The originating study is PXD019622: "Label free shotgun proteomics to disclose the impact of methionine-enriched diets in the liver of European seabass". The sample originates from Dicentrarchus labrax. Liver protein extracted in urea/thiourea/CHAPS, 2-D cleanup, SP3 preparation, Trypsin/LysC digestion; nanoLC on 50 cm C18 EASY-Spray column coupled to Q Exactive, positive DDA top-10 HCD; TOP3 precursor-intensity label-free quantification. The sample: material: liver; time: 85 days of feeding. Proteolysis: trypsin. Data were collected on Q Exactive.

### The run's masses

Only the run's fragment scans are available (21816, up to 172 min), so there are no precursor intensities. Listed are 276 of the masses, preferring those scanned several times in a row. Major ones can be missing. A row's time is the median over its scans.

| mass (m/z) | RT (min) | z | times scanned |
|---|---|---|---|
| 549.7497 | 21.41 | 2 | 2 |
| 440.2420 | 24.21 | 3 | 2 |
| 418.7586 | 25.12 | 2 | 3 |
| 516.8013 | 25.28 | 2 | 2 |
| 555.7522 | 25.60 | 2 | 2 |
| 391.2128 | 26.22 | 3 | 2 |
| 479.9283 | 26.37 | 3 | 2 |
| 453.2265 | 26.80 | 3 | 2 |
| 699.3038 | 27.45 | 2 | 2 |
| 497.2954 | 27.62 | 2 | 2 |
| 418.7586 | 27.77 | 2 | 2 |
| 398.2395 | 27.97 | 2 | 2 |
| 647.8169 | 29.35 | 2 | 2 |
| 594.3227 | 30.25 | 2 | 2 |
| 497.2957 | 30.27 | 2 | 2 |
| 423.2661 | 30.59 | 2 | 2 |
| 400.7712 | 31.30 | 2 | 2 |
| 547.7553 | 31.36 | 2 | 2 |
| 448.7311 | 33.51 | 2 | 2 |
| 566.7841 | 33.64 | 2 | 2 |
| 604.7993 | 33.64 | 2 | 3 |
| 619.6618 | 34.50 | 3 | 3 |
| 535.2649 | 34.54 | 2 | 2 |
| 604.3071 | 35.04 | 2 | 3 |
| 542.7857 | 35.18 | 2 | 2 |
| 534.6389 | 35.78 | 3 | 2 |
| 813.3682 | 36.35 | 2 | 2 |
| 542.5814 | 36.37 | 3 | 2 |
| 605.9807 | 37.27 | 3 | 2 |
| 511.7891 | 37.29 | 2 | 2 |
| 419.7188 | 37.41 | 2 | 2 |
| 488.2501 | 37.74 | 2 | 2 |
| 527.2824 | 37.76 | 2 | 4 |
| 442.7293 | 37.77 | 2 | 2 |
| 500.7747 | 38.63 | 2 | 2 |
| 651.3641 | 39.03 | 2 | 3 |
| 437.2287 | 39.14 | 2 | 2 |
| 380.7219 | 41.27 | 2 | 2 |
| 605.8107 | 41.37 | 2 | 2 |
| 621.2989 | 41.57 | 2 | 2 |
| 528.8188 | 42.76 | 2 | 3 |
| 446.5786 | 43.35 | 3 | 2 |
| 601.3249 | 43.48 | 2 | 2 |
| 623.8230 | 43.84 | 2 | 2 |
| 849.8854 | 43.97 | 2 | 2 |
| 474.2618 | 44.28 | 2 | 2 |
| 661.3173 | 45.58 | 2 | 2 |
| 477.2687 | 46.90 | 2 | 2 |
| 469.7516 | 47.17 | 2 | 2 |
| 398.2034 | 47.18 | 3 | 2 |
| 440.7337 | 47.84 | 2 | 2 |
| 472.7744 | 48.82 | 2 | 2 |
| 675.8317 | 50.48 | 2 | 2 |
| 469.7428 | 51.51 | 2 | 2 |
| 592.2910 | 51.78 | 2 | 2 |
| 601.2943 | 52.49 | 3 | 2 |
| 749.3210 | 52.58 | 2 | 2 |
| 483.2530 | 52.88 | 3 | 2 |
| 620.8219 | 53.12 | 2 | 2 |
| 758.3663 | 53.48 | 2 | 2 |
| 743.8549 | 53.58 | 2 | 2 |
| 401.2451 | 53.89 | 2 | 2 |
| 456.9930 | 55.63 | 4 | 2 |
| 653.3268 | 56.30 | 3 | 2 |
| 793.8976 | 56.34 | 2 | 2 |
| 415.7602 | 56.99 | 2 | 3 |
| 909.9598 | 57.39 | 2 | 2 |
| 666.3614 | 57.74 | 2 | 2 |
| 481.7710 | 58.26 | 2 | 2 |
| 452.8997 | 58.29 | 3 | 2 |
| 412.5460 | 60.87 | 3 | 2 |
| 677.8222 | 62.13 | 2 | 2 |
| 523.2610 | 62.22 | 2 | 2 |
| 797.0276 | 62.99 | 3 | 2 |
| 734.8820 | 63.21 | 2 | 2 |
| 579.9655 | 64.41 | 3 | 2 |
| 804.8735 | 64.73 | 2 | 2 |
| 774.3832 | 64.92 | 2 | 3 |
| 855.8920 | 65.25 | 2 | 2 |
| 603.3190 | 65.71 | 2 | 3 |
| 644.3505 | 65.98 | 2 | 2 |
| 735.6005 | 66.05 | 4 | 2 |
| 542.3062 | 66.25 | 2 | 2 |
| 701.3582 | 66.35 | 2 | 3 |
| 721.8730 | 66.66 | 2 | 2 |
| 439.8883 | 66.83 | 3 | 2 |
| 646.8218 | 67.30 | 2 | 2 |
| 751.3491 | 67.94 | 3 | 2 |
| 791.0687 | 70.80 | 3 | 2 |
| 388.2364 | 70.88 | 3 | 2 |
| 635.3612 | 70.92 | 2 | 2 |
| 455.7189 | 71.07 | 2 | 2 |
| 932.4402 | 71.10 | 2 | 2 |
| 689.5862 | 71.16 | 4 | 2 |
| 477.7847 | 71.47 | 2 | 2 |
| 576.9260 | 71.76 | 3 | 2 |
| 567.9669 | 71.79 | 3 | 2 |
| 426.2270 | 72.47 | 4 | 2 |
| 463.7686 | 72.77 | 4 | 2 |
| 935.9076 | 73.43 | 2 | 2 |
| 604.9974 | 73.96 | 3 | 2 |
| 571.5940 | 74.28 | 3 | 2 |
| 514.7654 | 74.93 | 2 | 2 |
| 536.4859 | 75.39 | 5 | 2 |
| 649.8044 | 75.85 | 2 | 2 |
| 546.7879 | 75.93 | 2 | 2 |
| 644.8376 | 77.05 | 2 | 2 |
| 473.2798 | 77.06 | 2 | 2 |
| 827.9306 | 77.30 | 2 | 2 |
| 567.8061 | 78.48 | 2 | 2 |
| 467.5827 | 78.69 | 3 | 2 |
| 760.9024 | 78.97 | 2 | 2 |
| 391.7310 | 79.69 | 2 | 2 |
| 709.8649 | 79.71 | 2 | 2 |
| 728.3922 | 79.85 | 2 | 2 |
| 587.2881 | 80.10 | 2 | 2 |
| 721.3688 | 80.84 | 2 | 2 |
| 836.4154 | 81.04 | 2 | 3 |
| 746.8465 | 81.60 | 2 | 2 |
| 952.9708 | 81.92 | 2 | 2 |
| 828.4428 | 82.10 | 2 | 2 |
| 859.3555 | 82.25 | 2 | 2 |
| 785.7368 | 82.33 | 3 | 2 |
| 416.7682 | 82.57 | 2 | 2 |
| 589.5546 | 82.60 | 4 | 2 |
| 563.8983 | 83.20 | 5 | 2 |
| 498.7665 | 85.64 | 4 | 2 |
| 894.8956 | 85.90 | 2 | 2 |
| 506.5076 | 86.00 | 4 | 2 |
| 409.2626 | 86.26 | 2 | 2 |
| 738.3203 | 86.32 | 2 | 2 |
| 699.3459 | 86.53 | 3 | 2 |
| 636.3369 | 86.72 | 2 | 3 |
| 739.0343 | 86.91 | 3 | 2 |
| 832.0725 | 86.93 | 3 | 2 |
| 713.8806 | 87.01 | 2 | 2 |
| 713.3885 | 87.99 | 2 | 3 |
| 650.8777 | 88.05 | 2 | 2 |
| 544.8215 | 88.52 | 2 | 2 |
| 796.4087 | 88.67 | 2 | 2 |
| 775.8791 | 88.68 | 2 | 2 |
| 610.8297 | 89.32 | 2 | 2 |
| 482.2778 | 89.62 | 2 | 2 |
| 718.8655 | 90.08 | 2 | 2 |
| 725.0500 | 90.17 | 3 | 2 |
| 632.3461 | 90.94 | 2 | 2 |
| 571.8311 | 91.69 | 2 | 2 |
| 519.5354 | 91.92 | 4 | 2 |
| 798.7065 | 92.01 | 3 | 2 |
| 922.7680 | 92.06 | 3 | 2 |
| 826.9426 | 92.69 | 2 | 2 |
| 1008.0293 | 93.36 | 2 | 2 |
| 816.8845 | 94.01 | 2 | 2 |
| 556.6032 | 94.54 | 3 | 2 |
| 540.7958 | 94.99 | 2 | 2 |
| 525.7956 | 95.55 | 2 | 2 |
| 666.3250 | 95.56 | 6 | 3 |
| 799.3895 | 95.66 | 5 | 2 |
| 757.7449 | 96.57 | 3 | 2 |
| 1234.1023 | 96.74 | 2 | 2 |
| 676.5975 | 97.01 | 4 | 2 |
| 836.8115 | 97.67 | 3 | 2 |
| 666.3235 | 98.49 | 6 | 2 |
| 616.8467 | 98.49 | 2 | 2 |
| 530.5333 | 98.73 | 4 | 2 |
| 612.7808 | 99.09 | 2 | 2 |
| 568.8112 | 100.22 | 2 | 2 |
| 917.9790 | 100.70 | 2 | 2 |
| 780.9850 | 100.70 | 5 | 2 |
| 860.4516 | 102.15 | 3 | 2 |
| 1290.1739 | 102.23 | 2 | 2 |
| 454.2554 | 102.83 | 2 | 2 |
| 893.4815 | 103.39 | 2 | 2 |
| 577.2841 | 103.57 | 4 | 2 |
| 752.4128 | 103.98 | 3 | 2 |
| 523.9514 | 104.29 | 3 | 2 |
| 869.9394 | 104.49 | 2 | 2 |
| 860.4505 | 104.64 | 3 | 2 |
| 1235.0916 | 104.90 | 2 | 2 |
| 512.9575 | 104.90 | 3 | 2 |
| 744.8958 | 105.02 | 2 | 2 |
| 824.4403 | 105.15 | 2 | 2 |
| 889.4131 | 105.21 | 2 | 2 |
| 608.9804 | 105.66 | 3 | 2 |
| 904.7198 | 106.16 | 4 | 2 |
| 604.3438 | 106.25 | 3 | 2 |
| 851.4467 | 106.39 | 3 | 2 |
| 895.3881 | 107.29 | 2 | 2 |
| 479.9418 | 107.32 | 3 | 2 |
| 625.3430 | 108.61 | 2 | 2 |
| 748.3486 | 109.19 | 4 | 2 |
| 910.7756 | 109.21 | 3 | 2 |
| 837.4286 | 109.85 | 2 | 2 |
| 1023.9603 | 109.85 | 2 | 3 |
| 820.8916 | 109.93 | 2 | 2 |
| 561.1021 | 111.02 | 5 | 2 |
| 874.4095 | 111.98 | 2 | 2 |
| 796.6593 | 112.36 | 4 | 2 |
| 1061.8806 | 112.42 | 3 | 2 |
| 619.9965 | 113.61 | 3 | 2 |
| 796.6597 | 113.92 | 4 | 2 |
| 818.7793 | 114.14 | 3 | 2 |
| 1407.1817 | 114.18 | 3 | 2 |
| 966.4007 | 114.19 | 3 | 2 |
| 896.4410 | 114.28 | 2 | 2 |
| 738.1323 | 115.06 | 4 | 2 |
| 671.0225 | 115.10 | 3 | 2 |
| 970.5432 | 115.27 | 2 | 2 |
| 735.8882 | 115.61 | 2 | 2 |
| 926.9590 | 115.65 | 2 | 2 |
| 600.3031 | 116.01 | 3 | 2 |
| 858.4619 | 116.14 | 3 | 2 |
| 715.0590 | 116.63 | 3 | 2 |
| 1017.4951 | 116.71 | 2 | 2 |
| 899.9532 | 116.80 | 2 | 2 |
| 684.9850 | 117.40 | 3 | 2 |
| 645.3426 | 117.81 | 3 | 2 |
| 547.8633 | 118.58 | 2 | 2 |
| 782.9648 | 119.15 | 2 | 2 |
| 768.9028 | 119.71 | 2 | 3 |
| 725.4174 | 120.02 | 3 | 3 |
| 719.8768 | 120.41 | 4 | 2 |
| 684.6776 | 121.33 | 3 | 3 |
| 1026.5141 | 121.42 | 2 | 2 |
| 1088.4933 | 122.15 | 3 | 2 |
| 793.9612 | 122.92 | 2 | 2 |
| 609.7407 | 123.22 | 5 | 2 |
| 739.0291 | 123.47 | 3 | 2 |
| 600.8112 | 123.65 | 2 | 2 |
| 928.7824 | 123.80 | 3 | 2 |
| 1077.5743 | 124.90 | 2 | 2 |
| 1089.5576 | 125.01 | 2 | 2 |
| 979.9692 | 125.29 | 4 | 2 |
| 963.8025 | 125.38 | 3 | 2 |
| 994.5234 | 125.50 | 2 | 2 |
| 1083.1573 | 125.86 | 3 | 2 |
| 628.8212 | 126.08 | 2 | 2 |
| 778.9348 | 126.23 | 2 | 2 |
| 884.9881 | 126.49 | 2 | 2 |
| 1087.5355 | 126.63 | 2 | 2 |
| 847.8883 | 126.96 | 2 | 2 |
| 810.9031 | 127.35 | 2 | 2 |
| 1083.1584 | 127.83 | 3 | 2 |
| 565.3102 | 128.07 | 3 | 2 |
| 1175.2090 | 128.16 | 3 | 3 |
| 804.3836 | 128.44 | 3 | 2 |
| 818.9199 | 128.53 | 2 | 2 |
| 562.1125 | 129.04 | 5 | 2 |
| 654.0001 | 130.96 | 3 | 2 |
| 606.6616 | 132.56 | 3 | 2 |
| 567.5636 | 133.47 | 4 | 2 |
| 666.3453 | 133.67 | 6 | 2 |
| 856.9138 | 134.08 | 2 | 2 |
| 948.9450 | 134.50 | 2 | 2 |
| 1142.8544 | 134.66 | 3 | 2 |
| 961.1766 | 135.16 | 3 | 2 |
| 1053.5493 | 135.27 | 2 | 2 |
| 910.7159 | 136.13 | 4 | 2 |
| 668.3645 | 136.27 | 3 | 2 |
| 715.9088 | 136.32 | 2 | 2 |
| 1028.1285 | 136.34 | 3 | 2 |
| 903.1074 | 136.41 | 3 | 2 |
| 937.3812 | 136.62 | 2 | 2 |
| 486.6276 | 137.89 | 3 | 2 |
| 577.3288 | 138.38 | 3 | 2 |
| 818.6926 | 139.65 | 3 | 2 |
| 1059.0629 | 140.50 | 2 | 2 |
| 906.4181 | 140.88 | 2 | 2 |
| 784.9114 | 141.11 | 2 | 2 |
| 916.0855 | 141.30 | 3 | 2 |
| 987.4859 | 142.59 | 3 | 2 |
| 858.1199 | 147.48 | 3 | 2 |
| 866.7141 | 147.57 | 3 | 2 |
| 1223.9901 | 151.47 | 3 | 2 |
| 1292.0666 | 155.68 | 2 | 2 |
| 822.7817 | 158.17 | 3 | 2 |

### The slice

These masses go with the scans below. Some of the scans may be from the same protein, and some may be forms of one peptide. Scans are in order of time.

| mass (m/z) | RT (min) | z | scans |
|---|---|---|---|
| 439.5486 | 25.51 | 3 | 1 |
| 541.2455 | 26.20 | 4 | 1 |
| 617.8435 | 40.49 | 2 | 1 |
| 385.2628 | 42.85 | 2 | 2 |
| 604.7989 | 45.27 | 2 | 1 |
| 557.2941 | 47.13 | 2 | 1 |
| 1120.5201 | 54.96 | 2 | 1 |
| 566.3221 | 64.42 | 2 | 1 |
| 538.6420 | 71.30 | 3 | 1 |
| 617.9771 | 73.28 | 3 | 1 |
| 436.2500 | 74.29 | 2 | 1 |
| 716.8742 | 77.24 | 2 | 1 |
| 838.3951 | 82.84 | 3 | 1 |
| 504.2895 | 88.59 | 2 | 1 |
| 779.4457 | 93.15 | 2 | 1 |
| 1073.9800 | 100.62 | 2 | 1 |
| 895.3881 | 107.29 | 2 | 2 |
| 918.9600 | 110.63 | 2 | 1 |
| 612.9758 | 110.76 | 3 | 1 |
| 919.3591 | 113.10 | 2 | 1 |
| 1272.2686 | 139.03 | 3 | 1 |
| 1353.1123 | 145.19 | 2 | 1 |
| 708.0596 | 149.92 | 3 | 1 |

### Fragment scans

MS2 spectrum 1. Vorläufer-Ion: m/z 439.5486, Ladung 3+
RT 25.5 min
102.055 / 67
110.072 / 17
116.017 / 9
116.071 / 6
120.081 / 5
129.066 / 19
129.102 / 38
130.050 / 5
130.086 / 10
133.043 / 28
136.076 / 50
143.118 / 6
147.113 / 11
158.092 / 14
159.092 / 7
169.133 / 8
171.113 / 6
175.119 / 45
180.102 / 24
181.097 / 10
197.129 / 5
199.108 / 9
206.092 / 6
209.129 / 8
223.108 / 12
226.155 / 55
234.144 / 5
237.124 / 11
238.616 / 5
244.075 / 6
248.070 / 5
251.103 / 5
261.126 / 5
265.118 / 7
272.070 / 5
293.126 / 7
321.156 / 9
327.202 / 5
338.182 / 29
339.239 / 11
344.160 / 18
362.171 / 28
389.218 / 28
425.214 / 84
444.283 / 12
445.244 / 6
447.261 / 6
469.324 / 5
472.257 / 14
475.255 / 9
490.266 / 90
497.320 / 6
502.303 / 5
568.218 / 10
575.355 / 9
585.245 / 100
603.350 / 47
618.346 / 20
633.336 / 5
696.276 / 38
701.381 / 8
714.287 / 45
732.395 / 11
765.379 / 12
Leading candidate: KPTYIEC[Carbamidomethyl]SYR, very high
Source protein: 7-dehydrocholesterol reductase (dhcr7, A0A8C4EA42)
Fragment matches:
imm(E): 102.055
imm(C(cam)): 133.043
imm(Y): 136.076
y1-NH3: 158.092
int PT-CO: 171.113
y1: 175.119
int PT-H2O: 181.097
int PT: 199.108
b2-NH3: 209.129
int SY-CO: 223.108
b2: 226.155
b4-NH3^2+: 237.124
int C[Carbamidomethyl]S: 248.070
int SY: 251.103
int TY: 265.118
y4^2+: 293.126
y2-NH3: 321.156
b3: 327.202
y2: 338.182
int PTY-H2O: 344.160
int PTY: 362.171
y3: 425.214
b4-H2O: 472.257
int PTYI: 475.255
b4: 490.266
y4-NH3: 568.218
a5: 575.355
y4: 585.245
b5: 603.350
y5-H2O: 696.276
y5: 714.287
b6: 732.395

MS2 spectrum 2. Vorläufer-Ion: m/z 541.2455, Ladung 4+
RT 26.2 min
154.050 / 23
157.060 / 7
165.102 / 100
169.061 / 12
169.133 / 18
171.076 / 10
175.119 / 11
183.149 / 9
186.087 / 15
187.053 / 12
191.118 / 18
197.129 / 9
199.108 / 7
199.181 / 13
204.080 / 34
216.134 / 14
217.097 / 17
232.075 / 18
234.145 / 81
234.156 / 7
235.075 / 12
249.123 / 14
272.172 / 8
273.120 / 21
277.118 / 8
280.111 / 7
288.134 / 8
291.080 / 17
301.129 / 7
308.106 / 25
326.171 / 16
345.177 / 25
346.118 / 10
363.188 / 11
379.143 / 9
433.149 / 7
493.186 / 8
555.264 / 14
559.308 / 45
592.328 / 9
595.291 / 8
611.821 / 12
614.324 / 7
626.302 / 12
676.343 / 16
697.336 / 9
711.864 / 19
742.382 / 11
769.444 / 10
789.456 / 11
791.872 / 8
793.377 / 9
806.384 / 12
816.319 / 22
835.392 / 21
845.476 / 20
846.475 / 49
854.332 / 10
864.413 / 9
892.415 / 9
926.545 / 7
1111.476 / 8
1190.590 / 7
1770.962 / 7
Leading candidate: FC[Carbamidomethyl]ANSC[Carbamidomethyl]AEC[Carbamidomethyl]HRPIPVESK, very high
Source protein: Four and a half LIM domains protein 1 (LOC127364302, A0A8P4JZM0)
Fragment matches:
y2-H2O: 216.134
y2: 234.145
int ANS: 273.120
a2: 280.111
b2: 308.106
int PVE: 326.171
y3-H2O: 345.177
int C[Carbamidomethyl]AN: 346.118
y3: 363.188
b3: 379.143
int C[Carbamidomethyl]ANS: 433.149
b4: 493.186
y5: 559.308
y10^2+: 611.821
y11^2+: 676.343
y12^2+: 711.864
y7: 769.444
y13^2+: 791.872
y14^2+: 835.392
y15^2+: 892.415

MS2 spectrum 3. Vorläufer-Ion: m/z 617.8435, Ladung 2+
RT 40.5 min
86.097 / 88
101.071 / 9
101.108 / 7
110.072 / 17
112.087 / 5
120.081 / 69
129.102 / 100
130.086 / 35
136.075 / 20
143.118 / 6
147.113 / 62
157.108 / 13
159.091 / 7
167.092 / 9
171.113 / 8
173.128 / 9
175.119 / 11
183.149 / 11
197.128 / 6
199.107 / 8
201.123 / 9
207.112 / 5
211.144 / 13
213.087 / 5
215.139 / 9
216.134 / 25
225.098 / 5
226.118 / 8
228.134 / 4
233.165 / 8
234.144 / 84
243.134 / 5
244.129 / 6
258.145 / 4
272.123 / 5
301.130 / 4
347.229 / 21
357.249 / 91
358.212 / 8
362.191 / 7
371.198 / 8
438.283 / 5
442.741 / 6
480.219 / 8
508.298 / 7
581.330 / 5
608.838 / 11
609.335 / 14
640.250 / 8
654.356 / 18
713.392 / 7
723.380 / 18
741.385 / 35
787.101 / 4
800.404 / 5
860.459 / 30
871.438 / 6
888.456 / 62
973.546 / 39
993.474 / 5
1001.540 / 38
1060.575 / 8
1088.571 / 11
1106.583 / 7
Leading candidate: RPLASESFLSK, very high
Source protein: Four and a half LIM domains protein 1 (LOC127364302, A0A8P4JZM0)
Fragment matches:
imm(L/I): 86.097
imm(K): 101.108
imm(R-NH3): 112.087
imm(F): 120.081
y1-H2O: 129.102
y1-NH3: 130.086
y1: 147.113
int LS-CO: 173.128
int PL-CO: 183.149
int LS: 201.123
int PL: 211.144
y2-H2O: 216.134
y2: 234.144
y3: 347.229
b7-H2O^2+: 362.191
b7^2+: 371.198
b4: 438.283
y5: 581.330
precursor-H2O^2+: 608.838
precursor-NH3^2+: 609.335
b6: 654.356
a7: 713.392
b7-H2O: 723.380
b7: 741.385
a8: 860.459
b8-NH3: 871.438
b8: 888.456
a9: 973.546
b9: 1001.540
y10-H2O: 1060.575
b10: 1088.571

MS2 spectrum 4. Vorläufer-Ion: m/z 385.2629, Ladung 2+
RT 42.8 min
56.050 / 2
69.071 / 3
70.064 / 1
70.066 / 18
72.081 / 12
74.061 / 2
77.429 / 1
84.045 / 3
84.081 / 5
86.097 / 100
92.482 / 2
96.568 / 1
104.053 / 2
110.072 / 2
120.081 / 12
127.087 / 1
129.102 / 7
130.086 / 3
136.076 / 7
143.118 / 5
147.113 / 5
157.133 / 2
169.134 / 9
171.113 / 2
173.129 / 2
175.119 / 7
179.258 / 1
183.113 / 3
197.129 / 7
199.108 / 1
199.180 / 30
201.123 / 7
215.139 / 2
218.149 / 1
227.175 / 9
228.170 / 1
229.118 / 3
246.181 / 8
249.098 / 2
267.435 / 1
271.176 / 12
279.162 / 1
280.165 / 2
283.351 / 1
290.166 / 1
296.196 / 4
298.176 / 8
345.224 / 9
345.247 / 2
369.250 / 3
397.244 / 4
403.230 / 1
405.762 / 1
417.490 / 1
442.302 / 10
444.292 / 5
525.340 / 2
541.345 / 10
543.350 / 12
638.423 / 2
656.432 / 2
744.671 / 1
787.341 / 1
Leading candidate: LLTPVVK, very high
Source protein: Acyl-CoA dehydrogenase family member 11 (A0A8C4HCT3)
Fragment matches:
imm(P): 70.066
imm(V): 72.081
imm(T): 74.061
imm(K-NH3): 84.081
imm(L/I): 86.097
y1-H2O: 129.102
y1-NH3: 130.086
y1: 147.113
int PV-CO: 169.134
int TP-CO: 171.113
int PV: 197.129
int TP: 199.108
a2: 199.180
int LT: 215.139
b2: 227.175
y2-H2O: 228.170
y2: 246.181
int TPV-H2O: 280.165
int PVV: 296.196
int TPV: 298.176
y3: 345.247
int TPVV: 397.244
y4: 442.302
y5-H2O: 525.340
y5: 543.350
y6-H2O: 638.423
y6: 656.432

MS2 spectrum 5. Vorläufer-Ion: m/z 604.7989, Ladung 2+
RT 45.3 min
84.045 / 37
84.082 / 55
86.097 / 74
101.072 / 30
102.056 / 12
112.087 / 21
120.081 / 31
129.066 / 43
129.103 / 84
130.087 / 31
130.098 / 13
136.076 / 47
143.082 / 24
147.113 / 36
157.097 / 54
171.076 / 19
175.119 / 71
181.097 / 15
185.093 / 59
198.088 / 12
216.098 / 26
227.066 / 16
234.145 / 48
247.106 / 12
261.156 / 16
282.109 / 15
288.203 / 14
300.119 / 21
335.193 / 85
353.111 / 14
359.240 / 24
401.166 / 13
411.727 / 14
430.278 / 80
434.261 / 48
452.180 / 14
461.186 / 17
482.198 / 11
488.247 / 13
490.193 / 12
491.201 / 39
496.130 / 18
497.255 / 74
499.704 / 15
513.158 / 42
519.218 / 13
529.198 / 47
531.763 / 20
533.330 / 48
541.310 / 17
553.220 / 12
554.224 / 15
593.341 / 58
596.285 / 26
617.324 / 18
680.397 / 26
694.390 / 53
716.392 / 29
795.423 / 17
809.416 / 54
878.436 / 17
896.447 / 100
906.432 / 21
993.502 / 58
Leading candidate: GASPSDTYAALR, very high
Source protein: Acyl-CoA dehydrogenase family member 11 (A0A8C4HCT3)
Fragment matches:
imm(L/I): 86.097
a2: 101.072
imm(R-NH3): 112.087
b2: 129.066
imm(Y): 136.076
int AA: 143.082
int SP-CO: 157.097
y1: 175.119
int SP: 185.093
b3-H2O: 198.088
b3: 216.098
int PSD-H2O: 282.109
y2: 288.203
int PSD: 300.119
y3: 359.240
int PSDT: 401.166
y4: 430.278
y9-H2O^2+: 488.247
y9^2+: 497.255
y10-H2O^2+: 531.763
y5: 593.341
precursor-NH3^2+: 596.285
y6: 694.390
y7: 809.416
y8-H2O: 878.436
y8: 896.447
y9: 993.502

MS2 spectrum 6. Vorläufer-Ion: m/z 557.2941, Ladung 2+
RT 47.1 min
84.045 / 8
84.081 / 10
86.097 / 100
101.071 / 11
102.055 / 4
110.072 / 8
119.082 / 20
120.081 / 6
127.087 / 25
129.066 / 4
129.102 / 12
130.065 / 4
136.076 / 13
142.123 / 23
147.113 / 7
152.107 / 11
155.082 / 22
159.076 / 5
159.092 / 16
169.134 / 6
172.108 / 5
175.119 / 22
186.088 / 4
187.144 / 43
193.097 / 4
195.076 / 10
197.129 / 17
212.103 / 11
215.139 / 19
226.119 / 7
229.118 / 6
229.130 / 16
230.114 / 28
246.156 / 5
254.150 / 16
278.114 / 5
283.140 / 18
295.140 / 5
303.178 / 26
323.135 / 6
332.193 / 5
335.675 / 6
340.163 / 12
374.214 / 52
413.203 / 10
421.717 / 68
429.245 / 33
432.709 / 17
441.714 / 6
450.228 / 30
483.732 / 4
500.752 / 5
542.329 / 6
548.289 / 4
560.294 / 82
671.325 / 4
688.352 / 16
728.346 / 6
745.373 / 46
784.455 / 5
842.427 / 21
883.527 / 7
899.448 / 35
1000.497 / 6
Leading candidate: LTGPGQWAGAR, very high
Source protein: Flavin-containing monooxygenase (LOC127350579, A0A8C4DPE2)
Fragment matches:
imm(Q-NH3): 84.045
imm(L/I): 86.097
imm(Q): 101.071
int GP-CO: 127.087
int AG: 129.066
int GP: 155.082
int TG: 159.076
imm(W): 159.092
y1: 175.119
int GQ: 186.088
a2: 187.144
b2-H2O: 197.129
int GPG: 212.103
b2: 215.139
y2-NH3: 229.130
y2: 246.156
b3-H2O: 254.150
int PGQ: 283.140
y3: 303.178
int GPGQ: 340.163
y4: 374.214
y8-NH3^2+: 413.203
y8^2+: 421.717
y9-NH3^2+: 441.714
y9^2+: 450.228
y10^2+: 500.752
precursor-H2O^2+: 548.289
y5: 560.294
y6-NH3: 671.325
y6: 688.352
y7-NH3: 728.346
y7: 745.373
y8: 842.427
y9: 899.448
y10: 1000.497

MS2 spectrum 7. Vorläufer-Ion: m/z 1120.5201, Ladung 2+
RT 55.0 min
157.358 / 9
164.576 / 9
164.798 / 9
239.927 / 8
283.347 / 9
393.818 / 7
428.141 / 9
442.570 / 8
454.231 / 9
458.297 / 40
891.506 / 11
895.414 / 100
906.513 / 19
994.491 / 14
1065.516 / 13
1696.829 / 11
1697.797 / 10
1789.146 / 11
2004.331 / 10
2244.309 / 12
Leading candidate: QGGSDVGSGTETVAVPQTDGSYK, low
Source protein: Acyl-CoA dehydrogenase family member 11 (A0A8C4HCT3), if the peptide is right
Fragment matches:
b5-NH3: 428.141
y4: 454.231
y8: 895.414
y9: 994.491
y10: 1065.516
y17: 1696.829

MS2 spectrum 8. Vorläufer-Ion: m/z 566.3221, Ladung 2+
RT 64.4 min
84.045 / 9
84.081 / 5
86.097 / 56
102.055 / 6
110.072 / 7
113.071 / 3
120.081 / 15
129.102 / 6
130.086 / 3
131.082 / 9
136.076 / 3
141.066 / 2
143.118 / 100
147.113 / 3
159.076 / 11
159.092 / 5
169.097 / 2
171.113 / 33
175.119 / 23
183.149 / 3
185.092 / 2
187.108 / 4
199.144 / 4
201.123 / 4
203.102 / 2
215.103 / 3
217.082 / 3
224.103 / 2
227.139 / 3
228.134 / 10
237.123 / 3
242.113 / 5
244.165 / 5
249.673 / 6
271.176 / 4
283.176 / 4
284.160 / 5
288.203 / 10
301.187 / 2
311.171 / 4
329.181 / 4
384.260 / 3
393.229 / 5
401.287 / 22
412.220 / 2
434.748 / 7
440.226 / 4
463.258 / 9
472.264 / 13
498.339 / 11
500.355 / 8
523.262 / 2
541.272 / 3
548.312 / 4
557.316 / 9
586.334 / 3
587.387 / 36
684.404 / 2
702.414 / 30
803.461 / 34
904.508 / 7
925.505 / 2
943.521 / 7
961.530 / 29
Leading candidate: GLGTTDSVLIR, very high
Source protein: Annexin (anxa4, A0A8P4KQ98)
Fragment matches:
imm(L/I): 86.097
int GT-CO: 131.082
int GT-H2O: 141.066
a2: 143.118
int GT: 159.076
int SV-H2O: 169.097
b2: 171.113
y1: 175.119
int TT-H2O: 185.092
int SV: 187.108
int TT: 203.102
int TD: 217.082
b3: 228.134
y2-NH3: 271.176
y2: 288.203
a4: 301.187
b4-H2O: 311.171
b4: 329.181
y3-NH3: 384.260
y7-H2O^2+: 393.229
y3: 401.287
b5-H2O: 412.220
y9-H2O^2+: 472.264
y4: 500.355
precursor-H2O^2+: 557.316
y5: 587.387
y6-H2O: 684.404
y6: 702.414
y7: 803.461
y8: 904.508
y9-H2O: 943.521
y9: 961.530

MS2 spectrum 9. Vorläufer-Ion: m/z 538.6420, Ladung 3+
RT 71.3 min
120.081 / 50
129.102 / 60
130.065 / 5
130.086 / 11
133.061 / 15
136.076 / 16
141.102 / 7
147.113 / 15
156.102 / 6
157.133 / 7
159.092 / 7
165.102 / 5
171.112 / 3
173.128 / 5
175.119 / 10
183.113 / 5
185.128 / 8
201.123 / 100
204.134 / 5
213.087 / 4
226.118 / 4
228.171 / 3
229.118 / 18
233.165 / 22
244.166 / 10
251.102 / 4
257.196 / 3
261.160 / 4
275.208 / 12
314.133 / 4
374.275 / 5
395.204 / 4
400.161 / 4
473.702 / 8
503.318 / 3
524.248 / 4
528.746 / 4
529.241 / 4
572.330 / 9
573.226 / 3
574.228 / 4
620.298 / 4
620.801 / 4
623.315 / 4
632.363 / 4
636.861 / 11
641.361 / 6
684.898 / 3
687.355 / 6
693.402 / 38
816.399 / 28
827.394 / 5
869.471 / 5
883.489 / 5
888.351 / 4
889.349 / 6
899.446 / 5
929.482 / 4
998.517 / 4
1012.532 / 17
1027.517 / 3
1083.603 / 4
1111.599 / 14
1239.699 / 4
Leading candidate: unassigned

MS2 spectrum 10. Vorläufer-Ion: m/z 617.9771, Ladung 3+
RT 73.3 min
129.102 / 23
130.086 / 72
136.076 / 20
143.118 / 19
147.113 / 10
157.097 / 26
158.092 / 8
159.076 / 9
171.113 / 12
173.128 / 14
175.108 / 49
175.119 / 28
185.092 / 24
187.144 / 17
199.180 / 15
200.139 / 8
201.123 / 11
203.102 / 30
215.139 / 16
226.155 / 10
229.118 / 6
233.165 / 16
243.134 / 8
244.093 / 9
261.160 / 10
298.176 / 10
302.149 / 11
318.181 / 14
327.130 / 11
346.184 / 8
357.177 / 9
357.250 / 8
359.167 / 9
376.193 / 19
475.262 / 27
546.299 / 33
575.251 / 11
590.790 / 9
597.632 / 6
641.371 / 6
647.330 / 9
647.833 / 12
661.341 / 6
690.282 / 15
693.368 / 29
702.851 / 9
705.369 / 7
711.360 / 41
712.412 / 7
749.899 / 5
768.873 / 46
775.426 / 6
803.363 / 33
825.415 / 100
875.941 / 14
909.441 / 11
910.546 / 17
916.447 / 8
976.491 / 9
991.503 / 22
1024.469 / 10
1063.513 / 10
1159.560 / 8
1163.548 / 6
Leading candidate: TTLDQIRDSEFAVNSR, very high
Source protein: Apolipoprotein C-I (apoc1, A0A8P4K6A5)
Fragment matches:
int AV-CO: 143.118
y1-NH3: 158.092
int AV: 171.113
a2: 175.108
y1: 175.119
b2-H2O: 185.092
int TL-CO: 187.144
int LD-CO: 201.123
b2: 203.102
int TL: 215.139
int LD: 229.118
int DQ: 244.093
b3-H2O: 298.176
int FAV: 318.181
int LDQ: 357.177
y3-NH3: 359.167
y3: 376.193
y4: 475.262
y5: 546.299
y10^2+: 590.790
y11^2+: 647.330
y11^2+ iso1: 647.833
y6: 693.368
y12-NH3^2+: 702.851
y12^2+: 711.360
y13^2+: 768.873
y14^2+: 825.415
y15^2+: 875.941
y8: 909.441
y9: 1024.469
b10: 1159.560
y10-NH3: 1163.548

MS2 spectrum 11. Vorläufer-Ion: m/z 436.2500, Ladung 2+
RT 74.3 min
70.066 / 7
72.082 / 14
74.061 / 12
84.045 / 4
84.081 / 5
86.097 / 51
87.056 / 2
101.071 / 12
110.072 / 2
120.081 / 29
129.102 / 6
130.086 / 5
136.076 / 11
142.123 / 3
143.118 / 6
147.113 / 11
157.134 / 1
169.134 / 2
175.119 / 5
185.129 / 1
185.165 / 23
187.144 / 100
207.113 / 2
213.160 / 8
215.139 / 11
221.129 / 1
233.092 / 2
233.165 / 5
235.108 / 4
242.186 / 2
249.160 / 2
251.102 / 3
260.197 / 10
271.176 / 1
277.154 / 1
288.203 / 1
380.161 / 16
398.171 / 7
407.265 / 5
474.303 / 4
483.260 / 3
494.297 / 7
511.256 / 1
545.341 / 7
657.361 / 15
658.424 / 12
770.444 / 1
Leading candidate: TLYSFIK, very high
Source protein: Annexin (anxa4, A0A8P4KQ98)
Fragment matches:
a1: 74.061
imm(K-NH3): 84.081
imm(L/I): 86.097
imm(F): 120.081
y1-H2O: 129.102
y1-NH3: 130.086
imm(Y): 136.076
y1: 147.113
a2: 187.144
int SF-CO: 207.113
b2: 215.139
int YS-H2O: 233.092
int SF: 235.108
y2-H2O: 242.186
int LY-CO: 249.160
int YS: 251.102
y2: 260.197
int LY: 277.154
int YSF-H2O: 380.161
int YSF: 398.171
y3: 407.265
y4: 494.297
int LYSF: 511.256
y5: 657.361
y6: 770.444

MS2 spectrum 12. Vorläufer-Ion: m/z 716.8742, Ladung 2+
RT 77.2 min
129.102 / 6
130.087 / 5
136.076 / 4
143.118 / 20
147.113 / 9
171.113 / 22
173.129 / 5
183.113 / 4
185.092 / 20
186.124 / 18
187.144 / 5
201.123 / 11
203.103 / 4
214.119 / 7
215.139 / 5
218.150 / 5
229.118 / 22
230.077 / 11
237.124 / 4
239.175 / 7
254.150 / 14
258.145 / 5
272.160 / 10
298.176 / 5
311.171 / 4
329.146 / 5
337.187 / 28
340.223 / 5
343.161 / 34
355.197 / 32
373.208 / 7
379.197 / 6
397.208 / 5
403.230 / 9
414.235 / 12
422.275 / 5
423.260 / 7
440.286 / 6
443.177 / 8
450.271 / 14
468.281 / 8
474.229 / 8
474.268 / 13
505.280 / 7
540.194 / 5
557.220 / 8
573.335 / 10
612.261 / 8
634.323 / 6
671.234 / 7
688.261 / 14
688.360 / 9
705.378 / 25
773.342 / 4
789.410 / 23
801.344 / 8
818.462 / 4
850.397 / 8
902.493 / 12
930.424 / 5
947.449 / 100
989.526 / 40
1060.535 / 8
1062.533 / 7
Leading candidate: GLTTLPSEENMIK, very high
Source protein: Flavin-containing monooxygenase (LOC127350579, A0A8C4DPE2)
Fragment matches:
y1-H2O: 129.102
y1-NH3: 130.087
a2: 143.118
y1: 147.113
b2: 171.113
b3-H2O: 254.150
b3: 272.160
int LPS: 298.176
b4-H2O: 355.197
b4: 373.208
int PSEE: 443.177
b5-H2O: 468.281
y8^2+: 474.229
y4: 505.280
int PSEEN: 557.220
y5: 634.323
int PSEENM: 688.261
y12^2+: 688.360
y7: 850.397
y8-NH3: 930.424
y8: 947.449
y9: 1060.535

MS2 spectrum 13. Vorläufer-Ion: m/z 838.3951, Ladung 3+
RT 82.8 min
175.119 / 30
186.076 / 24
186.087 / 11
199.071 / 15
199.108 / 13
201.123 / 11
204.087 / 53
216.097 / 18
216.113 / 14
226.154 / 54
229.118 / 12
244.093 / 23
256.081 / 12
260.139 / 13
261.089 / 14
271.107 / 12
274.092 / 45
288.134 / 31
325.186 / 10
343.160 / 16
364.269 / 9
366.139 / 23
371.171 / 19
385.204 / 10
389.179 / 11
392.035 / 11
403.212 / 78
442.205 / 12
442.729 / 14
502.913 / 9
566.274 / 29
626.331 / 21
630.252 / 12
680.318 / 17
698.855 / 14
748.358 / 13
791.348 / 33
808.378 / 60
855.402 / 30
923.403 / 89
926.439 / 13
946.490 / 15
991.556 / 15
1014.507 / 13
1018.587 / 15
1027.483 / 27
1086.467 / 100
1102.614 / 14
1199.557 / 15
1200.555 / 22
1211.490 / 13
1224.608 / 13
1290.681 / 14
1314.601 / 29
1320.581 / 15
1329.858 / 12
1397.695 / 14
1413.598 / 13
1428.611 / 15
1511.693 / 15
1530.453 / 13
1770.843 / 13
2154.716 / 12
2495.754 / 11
Leading candidate: WTTAPKPTMANDLYDQNYPMR, very high
Source protein: Glycine amidinotransferase (A0A8C4DNE3)
Fragment matches:
y1: 175.119
int AN: 186.087
int PT: 199.108
int DL-CO: 201.123
int DQ-CO: 216.097
int PK: 226.154
int DL: 229.118
int DQ: 244.093
a2: 260.139
b2: 288.134
int NDL: 343.160
b3-H2O: 371.171
y3-H2O: 385.204
b3: 389.179
y3: 403.212
b4-H2O: 442.205
y4: 566.274
int PKPTMA: 626.331
int PTMAND: 630.252
y5: 680.318
y6-NH3: 791.348
y6: 808.378
y7: 923.403
b9: 1014.507
y17^2+: 1027.483
y8: 1086.467
y9: 1199.557
y11: 1428.611

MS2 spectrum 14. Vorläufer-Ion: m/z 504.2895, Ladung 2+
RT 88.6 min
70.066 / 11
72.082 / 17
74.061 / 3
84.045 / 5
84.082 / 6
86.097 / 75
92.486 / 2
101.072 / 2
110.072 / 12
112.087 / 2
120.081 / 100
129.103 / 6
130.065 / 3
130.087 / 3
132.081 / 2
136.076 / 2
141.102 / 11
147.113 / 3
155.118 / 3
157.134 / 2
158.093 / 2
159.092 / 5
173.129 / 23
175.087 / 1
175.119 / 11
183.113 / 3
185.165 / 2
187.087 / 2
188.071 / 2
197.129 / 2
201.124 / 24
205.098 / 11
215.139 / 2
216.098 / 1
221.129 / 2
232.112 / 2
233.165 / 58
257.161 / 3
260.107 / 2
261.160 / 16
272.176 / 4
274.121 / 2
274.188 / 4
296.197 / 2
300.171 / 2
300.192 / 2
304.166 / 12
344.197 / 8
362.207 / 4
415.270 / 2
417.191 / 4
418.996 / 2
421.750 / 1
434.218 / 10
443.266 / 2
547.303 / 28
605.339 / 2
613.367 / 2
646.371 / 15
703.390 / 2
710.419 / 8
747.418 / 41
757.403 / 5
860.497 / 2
Leading candidate: FLTVLC[Carbamidomethyl]VR, very high
Source protein: Annexin (anxa4, A0A8P4KQ98)
Fragment matches:
imm(V): 72.082
imm(T): 74.061
imm(L/I): 86.097
imm(R-NH3): 112.087
imm(F): 120.081
y1-NH3: 158.093
int TV-CO: 173.129
y1: 175.119
int TV-H2O: 183.113
int LT-H2O: 197.129
int TV: 201.124
int LT: 215.139
int C[Carbamidomethyl]V-CO: 232.112
a2: 233.165
y2-NH3: 257.161
int C[Carbamidomethyl]V: 260.107
b2: 261.160
int LC[Carbamidomethyl]: 274.121
y2: 274.188
b3-H2O: 344.197
b3: 362.207
y3-NH3: 417.191
y7-H2O^2+: 421.750
y3: 434.218
b4-H2O: 443.266
y4: 547.303
y5: 646.371
y6: 747.418
y7: 860.497

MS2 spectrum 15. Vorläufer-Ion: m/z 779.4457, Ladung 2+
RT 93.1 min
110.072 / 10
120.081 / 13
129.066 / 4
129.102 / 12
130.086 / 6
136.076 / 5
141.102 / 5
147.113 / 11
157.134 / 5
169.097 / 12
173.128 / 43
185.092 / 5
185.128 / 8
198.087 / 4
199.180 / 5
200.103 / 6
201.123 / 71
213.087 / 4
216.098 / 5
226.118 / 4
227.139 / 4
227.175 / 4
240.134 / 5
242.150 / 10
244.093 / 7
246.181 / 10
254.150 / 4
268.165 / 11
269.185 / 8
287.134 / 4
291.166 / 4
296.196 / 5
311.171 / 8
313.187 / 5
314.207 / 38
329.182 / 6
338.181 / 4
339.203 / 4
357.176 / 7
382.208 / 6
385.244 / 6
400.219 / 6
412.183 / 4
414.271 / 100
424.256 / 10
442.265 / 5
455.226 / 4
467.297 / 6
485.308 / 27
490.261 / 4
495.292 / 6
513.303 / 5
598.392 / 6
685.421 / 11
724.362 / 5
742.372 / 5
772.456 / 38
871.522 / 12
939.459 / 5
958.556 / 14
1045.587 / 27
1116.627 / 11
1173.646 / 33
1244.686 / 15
Leading candidate: SLLAGASSVSSLAPAVK, very high
Source protein: Acyl-CoA dehydrogenase family member 11 (A0A8C4HCT3)
Fragment matches:
int AG: 129.066
y1-H2O: 129.102
y1-NH3: 130.086
int AP-CO: 141.102
y1: 147.113
int LA-CO: 157.134
int AP: 169.097
a2: 173.128
int LA: 185.128
int GAS-H2O: 198.087
int LL-CO: 199.180
int AGA: 200.103
b2: 201.123
int GAS: 216.098
int LL: 227.175
int APA: 240.134
int LAG: 242.150
y2: 246.181
int PAV: 268.165
int AGAS: 287.134
b3-H2O: 296.196
int LAGA: 313.187
b3: 314.207
int APAV: 339.203
b4: 385.244
y4: 414.271
b5-H2O: 424.256
b5: 442.265
y5: 485.308
b6-H2O: 495.292
b6: 513.303
y6: 598.392
y7: 685.421
y8: 772.456
y9: 871.522
y10: 958.556
y11: 1045.587
y12: 1116.627
y13: 1173.646
y14: 1244.686

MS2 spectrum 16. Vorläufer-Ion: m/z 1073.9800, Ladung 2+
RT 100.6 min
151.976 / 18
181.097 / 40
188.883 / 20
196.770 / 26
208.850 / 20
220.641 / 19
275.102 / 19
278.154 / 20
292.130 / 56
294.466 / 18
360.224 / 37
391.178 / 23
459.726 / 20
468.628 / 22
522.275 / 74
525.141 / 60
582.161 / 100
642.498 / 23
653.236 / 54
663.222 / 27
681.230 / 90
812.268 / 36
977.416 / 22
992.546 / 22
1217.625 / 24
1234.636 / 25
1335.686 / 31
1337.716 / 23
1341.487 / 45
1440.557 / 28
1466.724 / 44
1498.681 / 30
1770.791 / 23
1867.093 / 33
Leading candidate: C[Pyro-carbamidomethyl]EHDGVMTGANGEVSFINVK, very low
Source protein: Eukaryotic translation initiation factor 3 subunit D (EIF3D, A0A8P4KGR0), if the peptide is right
Fragment matches:
y3: 360.224
b4: 525.141
b5: 582.161
a6: 653.236
b6-H2O: 663.222
b6: 681.230
b7: 812.268
y9: 992.546
y12-NH3: 1217.625
y12: 1234.636
y13: 1335.686
b13: 1341.487
b14: 1440.557
y14: 1466.724

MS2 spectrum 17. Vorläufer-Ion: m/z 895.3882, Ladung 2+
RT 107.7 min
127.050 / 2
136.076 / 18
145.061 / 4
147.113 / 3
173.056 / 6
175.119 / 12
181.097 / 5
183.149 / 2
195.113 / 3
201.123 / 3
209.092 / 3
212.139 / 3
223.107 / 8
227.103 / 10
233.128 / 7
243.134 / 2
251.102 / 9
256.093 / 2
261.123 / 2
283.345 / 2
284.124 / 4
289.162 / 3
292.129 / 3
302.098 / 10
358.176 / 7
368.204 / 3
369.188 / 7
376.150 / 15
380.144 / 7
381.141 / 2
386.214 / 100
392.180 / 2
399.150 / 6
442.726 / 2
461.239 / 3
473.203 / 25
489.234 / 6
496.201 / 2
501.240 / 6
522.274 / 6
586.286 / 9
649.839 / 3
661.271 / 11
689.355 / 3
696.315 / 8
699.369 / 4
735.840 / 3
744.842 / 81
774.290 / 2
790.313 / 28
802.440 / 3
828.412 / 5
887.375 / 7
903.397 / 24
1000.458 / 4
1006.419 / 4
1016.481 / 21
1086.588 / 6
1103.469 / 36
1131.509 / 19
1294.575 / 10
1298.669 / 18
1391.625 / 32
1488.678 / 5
Leading candidate: none found

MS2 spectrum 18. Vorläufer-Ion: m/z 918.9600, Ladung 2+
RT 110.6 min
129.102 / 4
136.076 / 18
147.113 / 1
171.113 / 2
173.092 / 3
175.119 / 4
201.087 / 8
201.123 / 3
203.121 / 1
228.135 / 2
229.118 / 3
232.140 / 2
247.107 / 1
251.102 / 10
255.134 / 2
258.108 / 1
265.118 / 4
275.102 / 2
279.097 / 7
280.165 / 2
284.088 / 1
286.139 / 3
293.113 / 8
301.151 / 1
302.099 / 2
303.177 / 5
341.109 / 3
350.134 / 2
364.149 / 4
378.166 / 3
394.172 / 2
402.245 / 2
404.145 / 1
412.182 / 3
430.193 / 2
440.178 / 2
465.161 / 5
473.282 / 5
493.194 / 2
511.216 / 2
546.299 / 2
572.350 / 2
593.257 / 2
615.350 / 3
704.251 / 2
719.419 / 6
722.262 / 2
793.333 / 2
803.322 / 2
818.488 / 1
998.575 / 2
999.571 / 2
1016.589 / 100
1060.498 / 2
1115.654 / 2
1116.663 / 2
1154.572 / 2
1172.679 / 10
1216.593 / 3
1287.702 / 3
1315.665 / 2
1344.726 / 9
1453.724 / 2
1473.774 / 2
Leading candidate: AEYEGDGVPTVFVAVAGR, very high
Source protein: PurE domain-containing protein (paics, A0A8C4F1X2)
Fragment matches:
imm(Y): 136.076
int VA: 171.113
a2: 173.092
y1: 175.119
b2: 201.087
int TV: 201.123
int VAG: 228.135
y2: 232.140
int EY-CO: 265.118
int EY-H2O: 275.102
int EGD-H2O: 284.088
int EY: 293.113
int EGD: 302.099
y3: 303.177
int YEG: 350.134
b3: 364.149
y4: 402.245
int YEGD: 465.161
y5: 473.282
b4: 493.194
y6: 572.350
int PTVFVA: 615.350
b7-H2O: 704.251
y7: 719.419
b7: 722.262
b8-H2O: 803.322
y8: 818.488
y10-H2O: 998.575
y10-H2O iso1: 999.571
y10: 1016.589
y11: 1115.654
y11 iso1: 1116.663
y12: 1172.679
y13: 1287.702
y14: 1344.726
y15: 1473.774

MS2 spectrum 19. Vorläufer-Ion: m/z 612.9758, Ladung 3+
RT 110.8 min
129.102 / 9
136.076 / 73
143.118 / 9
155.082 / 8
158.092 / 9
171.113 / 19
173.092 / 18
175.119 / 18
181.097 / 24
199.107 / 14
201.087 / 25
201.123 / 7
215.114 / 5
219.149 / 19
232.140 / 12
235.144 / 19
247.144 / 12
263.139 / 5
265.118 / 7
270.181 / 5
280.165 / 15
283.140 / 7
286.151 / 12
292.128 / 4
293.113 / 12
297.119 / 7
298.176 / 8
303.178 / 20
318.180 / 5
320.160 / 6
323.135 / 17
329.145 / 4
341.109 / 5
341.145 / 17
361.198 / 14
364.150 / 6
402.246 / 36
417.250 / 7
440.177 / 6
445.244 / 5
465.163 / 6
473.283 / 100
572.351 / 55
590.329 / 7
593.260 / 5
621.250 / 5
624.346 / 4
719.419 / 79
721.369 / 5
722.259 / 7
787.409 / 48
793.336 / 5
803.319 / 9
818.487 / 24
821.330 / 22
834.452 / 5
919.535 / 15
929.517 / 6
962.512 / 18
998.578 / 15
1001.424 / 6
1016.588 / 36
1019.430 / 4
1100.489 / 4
Same neutral mass as scan 18, at another charge and at about the same time. Shared peaks include scan 18's y2, y3, y4, y5, y6, y7, y8 and y10.
Leading candidate: AEYEGDGVPTVFVAVAGR, very high
Source protein: PurE domain-containing protein (paics, A0A8C4F1X2)
Fragment matches:
imm(Y): 136.076
int VA-CO: 143.118
y1-NH3: 158.092
int VA: 171.113
a2: 173.092
y1: 175.119
int PT-H2O: 181.097
int PT: 199.107
b2: 201.087
int TV: 201.123
y2-NH3: 215.114
int VF-CO: 219.149
y2: 232.140
int VF: 247.144
int EY-CO: 265.118
int VAV: 270.181
int VPT-H2O: 280.165
y3-NH3: 286.151
int EY: 293.113
int VPT: 298.176
y3: 303.178
int FVA: 318.180
int GDGV: 329.145
b3: 364.150
y4: 402.246
int VFVA: 417.250
int PTVF: 445.244
int YEGD: 465.163
y5: 473.283
y6: 572.351
y7: 719.419
b7: 722.259
a8: 793.336
b8-H2O: 803.319
y8: 818.487
b8: 821.330
y9: 919.535
y10-H2O: 998.578
b10-H2O: 1001.424
y10: 1016.588
b10: 1019.430
b11-H2O: 1100.489
Likely co-fragmented peptide: VYGALMWSLGK, 2+, precursor 612.83. Ions: b2 263.139, b3 320.160, y5 590.329, y6 721.369, y7 834.452, y9 962.512

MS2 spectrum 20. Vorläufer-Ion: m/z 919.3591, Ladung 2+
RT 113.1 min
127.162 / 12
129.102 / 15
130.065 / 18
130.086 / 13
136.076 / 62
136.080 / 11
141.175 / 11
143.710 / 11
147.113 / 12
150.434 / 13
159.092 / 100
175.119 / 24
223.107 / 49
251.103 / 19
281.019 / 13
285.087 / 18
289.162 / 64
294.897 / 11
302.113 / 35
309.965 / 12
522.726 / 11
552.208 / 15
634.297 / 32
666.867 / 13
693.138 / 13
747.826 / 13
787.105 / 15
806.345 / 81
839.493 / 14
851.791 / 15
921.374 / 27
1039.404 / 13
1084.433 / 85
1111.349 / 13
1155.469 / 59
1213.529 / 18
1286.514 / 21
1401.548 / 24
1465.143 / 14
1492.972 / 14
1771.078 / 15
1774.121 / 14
Leading candidate: SYWDMAYDGDVMDNR, very high
Source protein: Sorting nexin-17 (snx17, A0A8C4EUJ5)
Fragment matches:
imm(Y): 136.076
imm(W): 159.092
y1: 175.119
a2: 223.107
b2: 251.103
y2: 289.162
int WD: 302.113
b4: 552.208
y5: 634.297
y7: 806.345
y8: 921.374
y9: 1084.433
y10: 1155.469
y11: 1286.514
y12: 1401.548

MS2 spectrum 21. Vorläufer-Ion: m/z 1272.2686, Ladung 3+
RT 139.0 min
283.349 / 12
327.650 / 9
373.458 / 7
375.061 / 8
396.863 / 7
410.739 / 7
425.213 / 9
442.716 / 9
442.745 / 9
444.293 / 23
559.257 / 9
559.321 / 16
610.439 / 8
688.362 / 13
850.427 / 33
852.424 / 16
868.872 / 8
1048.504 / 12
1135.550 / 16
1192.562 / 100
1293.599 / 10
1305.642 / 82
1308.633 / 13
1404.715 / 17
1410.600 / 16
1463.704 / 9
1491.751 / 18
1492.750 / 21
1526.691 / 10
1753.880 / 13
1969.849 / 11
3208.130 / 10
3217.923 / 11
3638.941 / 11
Leading candidate: DMAQLSEVHPGNYTFYDVQQSVIGSC[Carbamidomethyl]SLEDVAVR, high
Source protein: D-serine dehydratase-like domain-containing protein (A0A8C4NYK0)
Fragment matches:
y4: 444.293
b5: 559.257
y5: 559.321
y6: 688.362
y9: 1048.504
y10: 1135.550
y11: 1192.562
y12: 1305.642
y13: 1404.715
y14: 1491.751
y14 iso1: 1492.750

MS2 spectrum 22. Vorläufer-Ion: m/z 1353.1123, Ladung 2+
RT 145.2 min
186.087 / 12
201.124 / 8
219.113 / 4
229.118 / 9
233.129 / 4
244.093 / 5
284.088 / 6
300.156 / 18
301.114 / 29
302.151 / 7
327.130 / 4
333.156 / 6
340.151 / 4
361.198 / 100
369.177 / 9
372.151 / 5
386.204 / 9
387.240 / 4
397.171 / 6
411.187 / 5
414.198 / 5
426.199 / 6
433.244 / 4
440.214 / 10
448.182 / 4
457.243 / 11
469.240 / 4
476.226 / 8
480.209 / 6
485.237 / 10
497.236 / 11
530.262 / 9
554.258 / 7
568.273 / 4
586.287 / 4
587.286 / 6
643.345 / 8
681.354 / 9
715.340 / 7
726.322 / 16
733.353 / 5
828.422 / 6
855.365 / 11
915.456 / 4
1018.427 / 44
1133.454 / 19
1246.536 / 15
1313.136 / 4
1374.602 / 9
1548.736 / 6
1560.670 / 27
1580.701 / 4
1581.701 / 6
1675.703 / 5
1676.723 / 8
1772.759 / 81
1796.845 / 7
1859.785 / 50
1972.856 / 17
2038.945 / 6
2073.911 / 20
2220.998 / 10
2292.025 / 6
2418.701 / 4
Leading candidate: GQDLAFTLSPDWQIDYESYDWR, very high
Source protein: Eukaryotic translation elongation factor 1 gamma (eef1g, A0A8C4F435)
Fragment matches:
b2: 186.087
int LS: 201.124
int AF: 219.113
int DL: 229.118
int QD: 244.093
b3-NH3: 284.088
int DLA: 300.156
b3: 301.114
y2: 361.198
a4: 386.204
b4-NH3: 397.171
b4: 414.198
int LAFT: 433.244
a5: 457.243
y3: 476.226
b5: 485.237
b7-H2O: 715.340
y5: 726.322
b7: 733.353
b8-H2O: 828.422
y6: 855.365
b9-H2O: 915.456
y7: 1018.427
y8: 1133.454
y9: 1246.536
y10: 1374.602
y11: 1560.670
y12: 1675.703
y13: 1772.759
y14: 1859.785
y15: 1972.856
y16: 2073.911
y17: 2220.998
y18: 2292.025

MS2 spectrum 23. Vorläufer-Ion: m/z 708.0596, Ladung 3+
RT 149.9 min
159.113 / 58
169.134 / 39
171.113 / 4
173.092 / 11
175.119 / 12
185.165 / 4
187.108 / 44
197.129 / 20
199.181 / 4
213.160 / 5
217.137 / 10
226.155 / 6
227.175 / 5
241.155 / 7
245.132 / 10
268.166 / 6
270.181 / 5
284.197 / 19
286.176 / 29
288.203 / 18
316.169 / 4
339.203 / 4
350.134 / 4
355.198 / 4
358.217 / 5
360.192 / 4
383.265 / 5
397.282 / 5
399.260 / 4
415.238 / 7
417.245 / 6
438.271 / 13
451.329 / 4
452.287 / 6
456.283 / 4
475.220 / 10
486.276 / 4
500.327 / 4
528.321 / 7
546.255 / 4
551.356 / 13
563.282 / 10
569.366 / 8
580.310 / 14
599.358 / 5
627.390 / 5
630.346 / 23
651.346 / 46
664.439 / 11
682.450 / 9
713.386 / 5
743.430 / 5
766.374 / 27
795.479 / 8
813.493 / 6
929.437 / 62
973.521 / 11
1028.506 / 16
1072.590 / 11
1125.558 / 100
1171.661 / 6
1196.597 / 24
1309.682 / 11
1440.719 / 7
Leading candidate: SVVLGLLMLAPVYDAYELR, very high
Source protein: Annexin (anxa4, A0A8P4KQ98)
Fragment matches:
a2: 159.113
int PV-CO: 169.134
int LG: 171.113
y1: 175.119
int VL-CO: 185.165
b2: 187.108
int PV: 197.129
int LL-CO: 199.181
int VL: 213.160
int LM-CO: 217.137
int LL: 227.175
int LM: 245.132
b3-H2O: 268.166
int VLG: 270.181
int LGL: 284.197
b3: 286.176
y2: 288.203
int MLA: 316.169
int YDA: 350.134
int LLM: 358.217
int PVY: 360.192
int VLGL: 383.265
int LGLL: 397.282
b4: 399.260
int GLLM: 415.238
y3: 417.245
b5-H2O: 438.271
b5: 456.283
int PVYD: 475.220
int PVYDA: 546.255
b6-H2O: 551.356
y9^2+: 563.282
b6: 569.366
y4: 580.310
y5: 651.346
b7-H2O: 664.439
b7: 682.450
y6: 766.374
b8-H2O: 795.479
b8: 813.493
y7: 929.437
y8: 1028.506
y9: 1125.558
y10: 1196.597
y11: 1309.682
y12: 1440.719
Likely co-fragmented peptide: TALLDAAGVASLLSTAEAVVTEIPKEEK, 4+, precursor 707.39. Ions: b2 173.092, y5 630.346, b8 713.386, y6 743.430, y8 973.521, y9 1072.590, y10 1171.661

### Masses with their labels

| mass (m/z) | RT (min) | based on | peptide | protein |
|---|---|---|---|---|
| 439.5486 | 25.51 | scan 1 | KPTYIEC[Carbamidomethyl]SYR | dhcr7 |
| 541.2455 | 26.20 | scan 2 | FC[Carbamidomethyl]ANSC[Carbamidomethyl]AEC[Carbamidomethyl]HRPIPVESK | Four and a half LIM domains protein 1 (A0A8P4JZM0) |
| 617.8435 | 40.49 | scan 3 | RPLASESFLSK | Four and a half LIM domains protein 1 (A0A8P4JZM0) |
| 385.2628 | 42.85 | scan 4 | LLTPVVK | Acyl-CoA dehydrogenase family member 11 (A0A8C4HCT3) |
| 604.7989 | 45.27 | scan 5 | GASPSDTYAALR | Acyl-CoA dehydrogenase family member 11 (A0A8C4HCT3) |
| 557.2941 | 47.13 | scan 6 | LTGPGQWAGAR | Flavin-containing monooxygenase (A0A8C4DPE2) |
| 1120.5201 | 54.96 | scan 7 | QGGSDVGSGTETVAVPQTDGSYK (uncertain) | Acyl-CoA dehydrogenase family member 11 (A0A8C4HCT3), if the peptide is right |
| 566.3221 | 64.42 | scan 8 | GLGTTDSVLIR | anxa4 |
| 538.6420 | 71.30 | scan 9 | not assigned | - |
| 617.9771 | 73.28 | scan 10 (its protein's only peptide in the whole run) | TTLDQIRDSEFAVNSR | apoc1 (rests on one peptide) |
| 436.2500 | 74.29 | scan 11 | TLYSFIK | anxa4 |
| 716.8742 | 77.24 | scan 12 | GLTTLPSEENMIK | Flavin-containing monooxygenase (A0A8C4DPE2) |
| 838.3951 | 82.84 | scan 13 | WTTAPKPTMANDLYDQNYPMR | Glycine amidinotransferase (A0A8C4DNE3) |
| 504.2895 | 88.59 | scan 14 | FLTVLC[Carbamidomethyl]VR | anxa4 |
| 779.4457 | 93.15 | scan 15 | SLLAGASSVSSLAPAVK | Acyl-CoA dehydrogenase family member 11 (A0A8C4HCT3) |
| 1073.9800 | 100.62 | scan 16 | C[Pyro-carbamidomethyl]EHDGVMTGANGEVSFINVK (only a guess) | EIF3D, if the peptide is right |
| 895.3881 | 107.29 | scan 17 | not assigned | - |
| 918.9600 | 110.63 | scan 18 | AEYEGDGVPTVFVAVAGR | paics |
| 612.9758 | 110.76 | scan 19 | AEYEGDGVPTVFVAVAGR | paics |
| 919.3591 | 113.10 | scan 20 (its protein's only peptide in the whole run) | SYWDMAYDGDVMDNR | snx17 (rests on one peptide) |
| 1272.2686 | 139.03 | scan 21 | DMAQLSEVHPGNYTFYDVQQSVIGSC[Carbamidomethyl]SLEDVAVR | D-serine dehydratase-like domain-containing protein (A0A8C4NYK0) |
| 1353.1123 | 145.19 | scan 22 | GQDLAFTLSPDWQIDYESYDWR | eef1g |
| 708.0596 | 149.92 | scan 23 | SVVLGLLMLAPVYDAYELR | anxa4 |

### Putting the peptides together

- Scans 2 and 3: 2 peptides of Four and a half LIM domains protein 1 (LOC127364302, A0A8P4JZM0). These scans cover residues 62-79 and 161-171 of its 306 residues.
- Scans 4, 5 and 15: 3 peptides of Acyl-CoA dehydrogenase family member 11 (A0A8C4HCT3). These scans cover residues 432-438, 512-528 and 580-591 of its 625 residues. Scan 7 may belong here too.
- Scans 6 and 12: 2 peptides of Flavin-containing monooxygenase (LOC127350579, A0A8C4DPE2). These scans cover residues 395-407 and 475-485 of its 557 residues.
- Scans 8, 11, 14 and 23: 4 peptides of Annexin (anxa4, A0A8P4KQ98). These scans cover residues 80-98, 195-202, 262-272 and 296-302 of its 320 residues.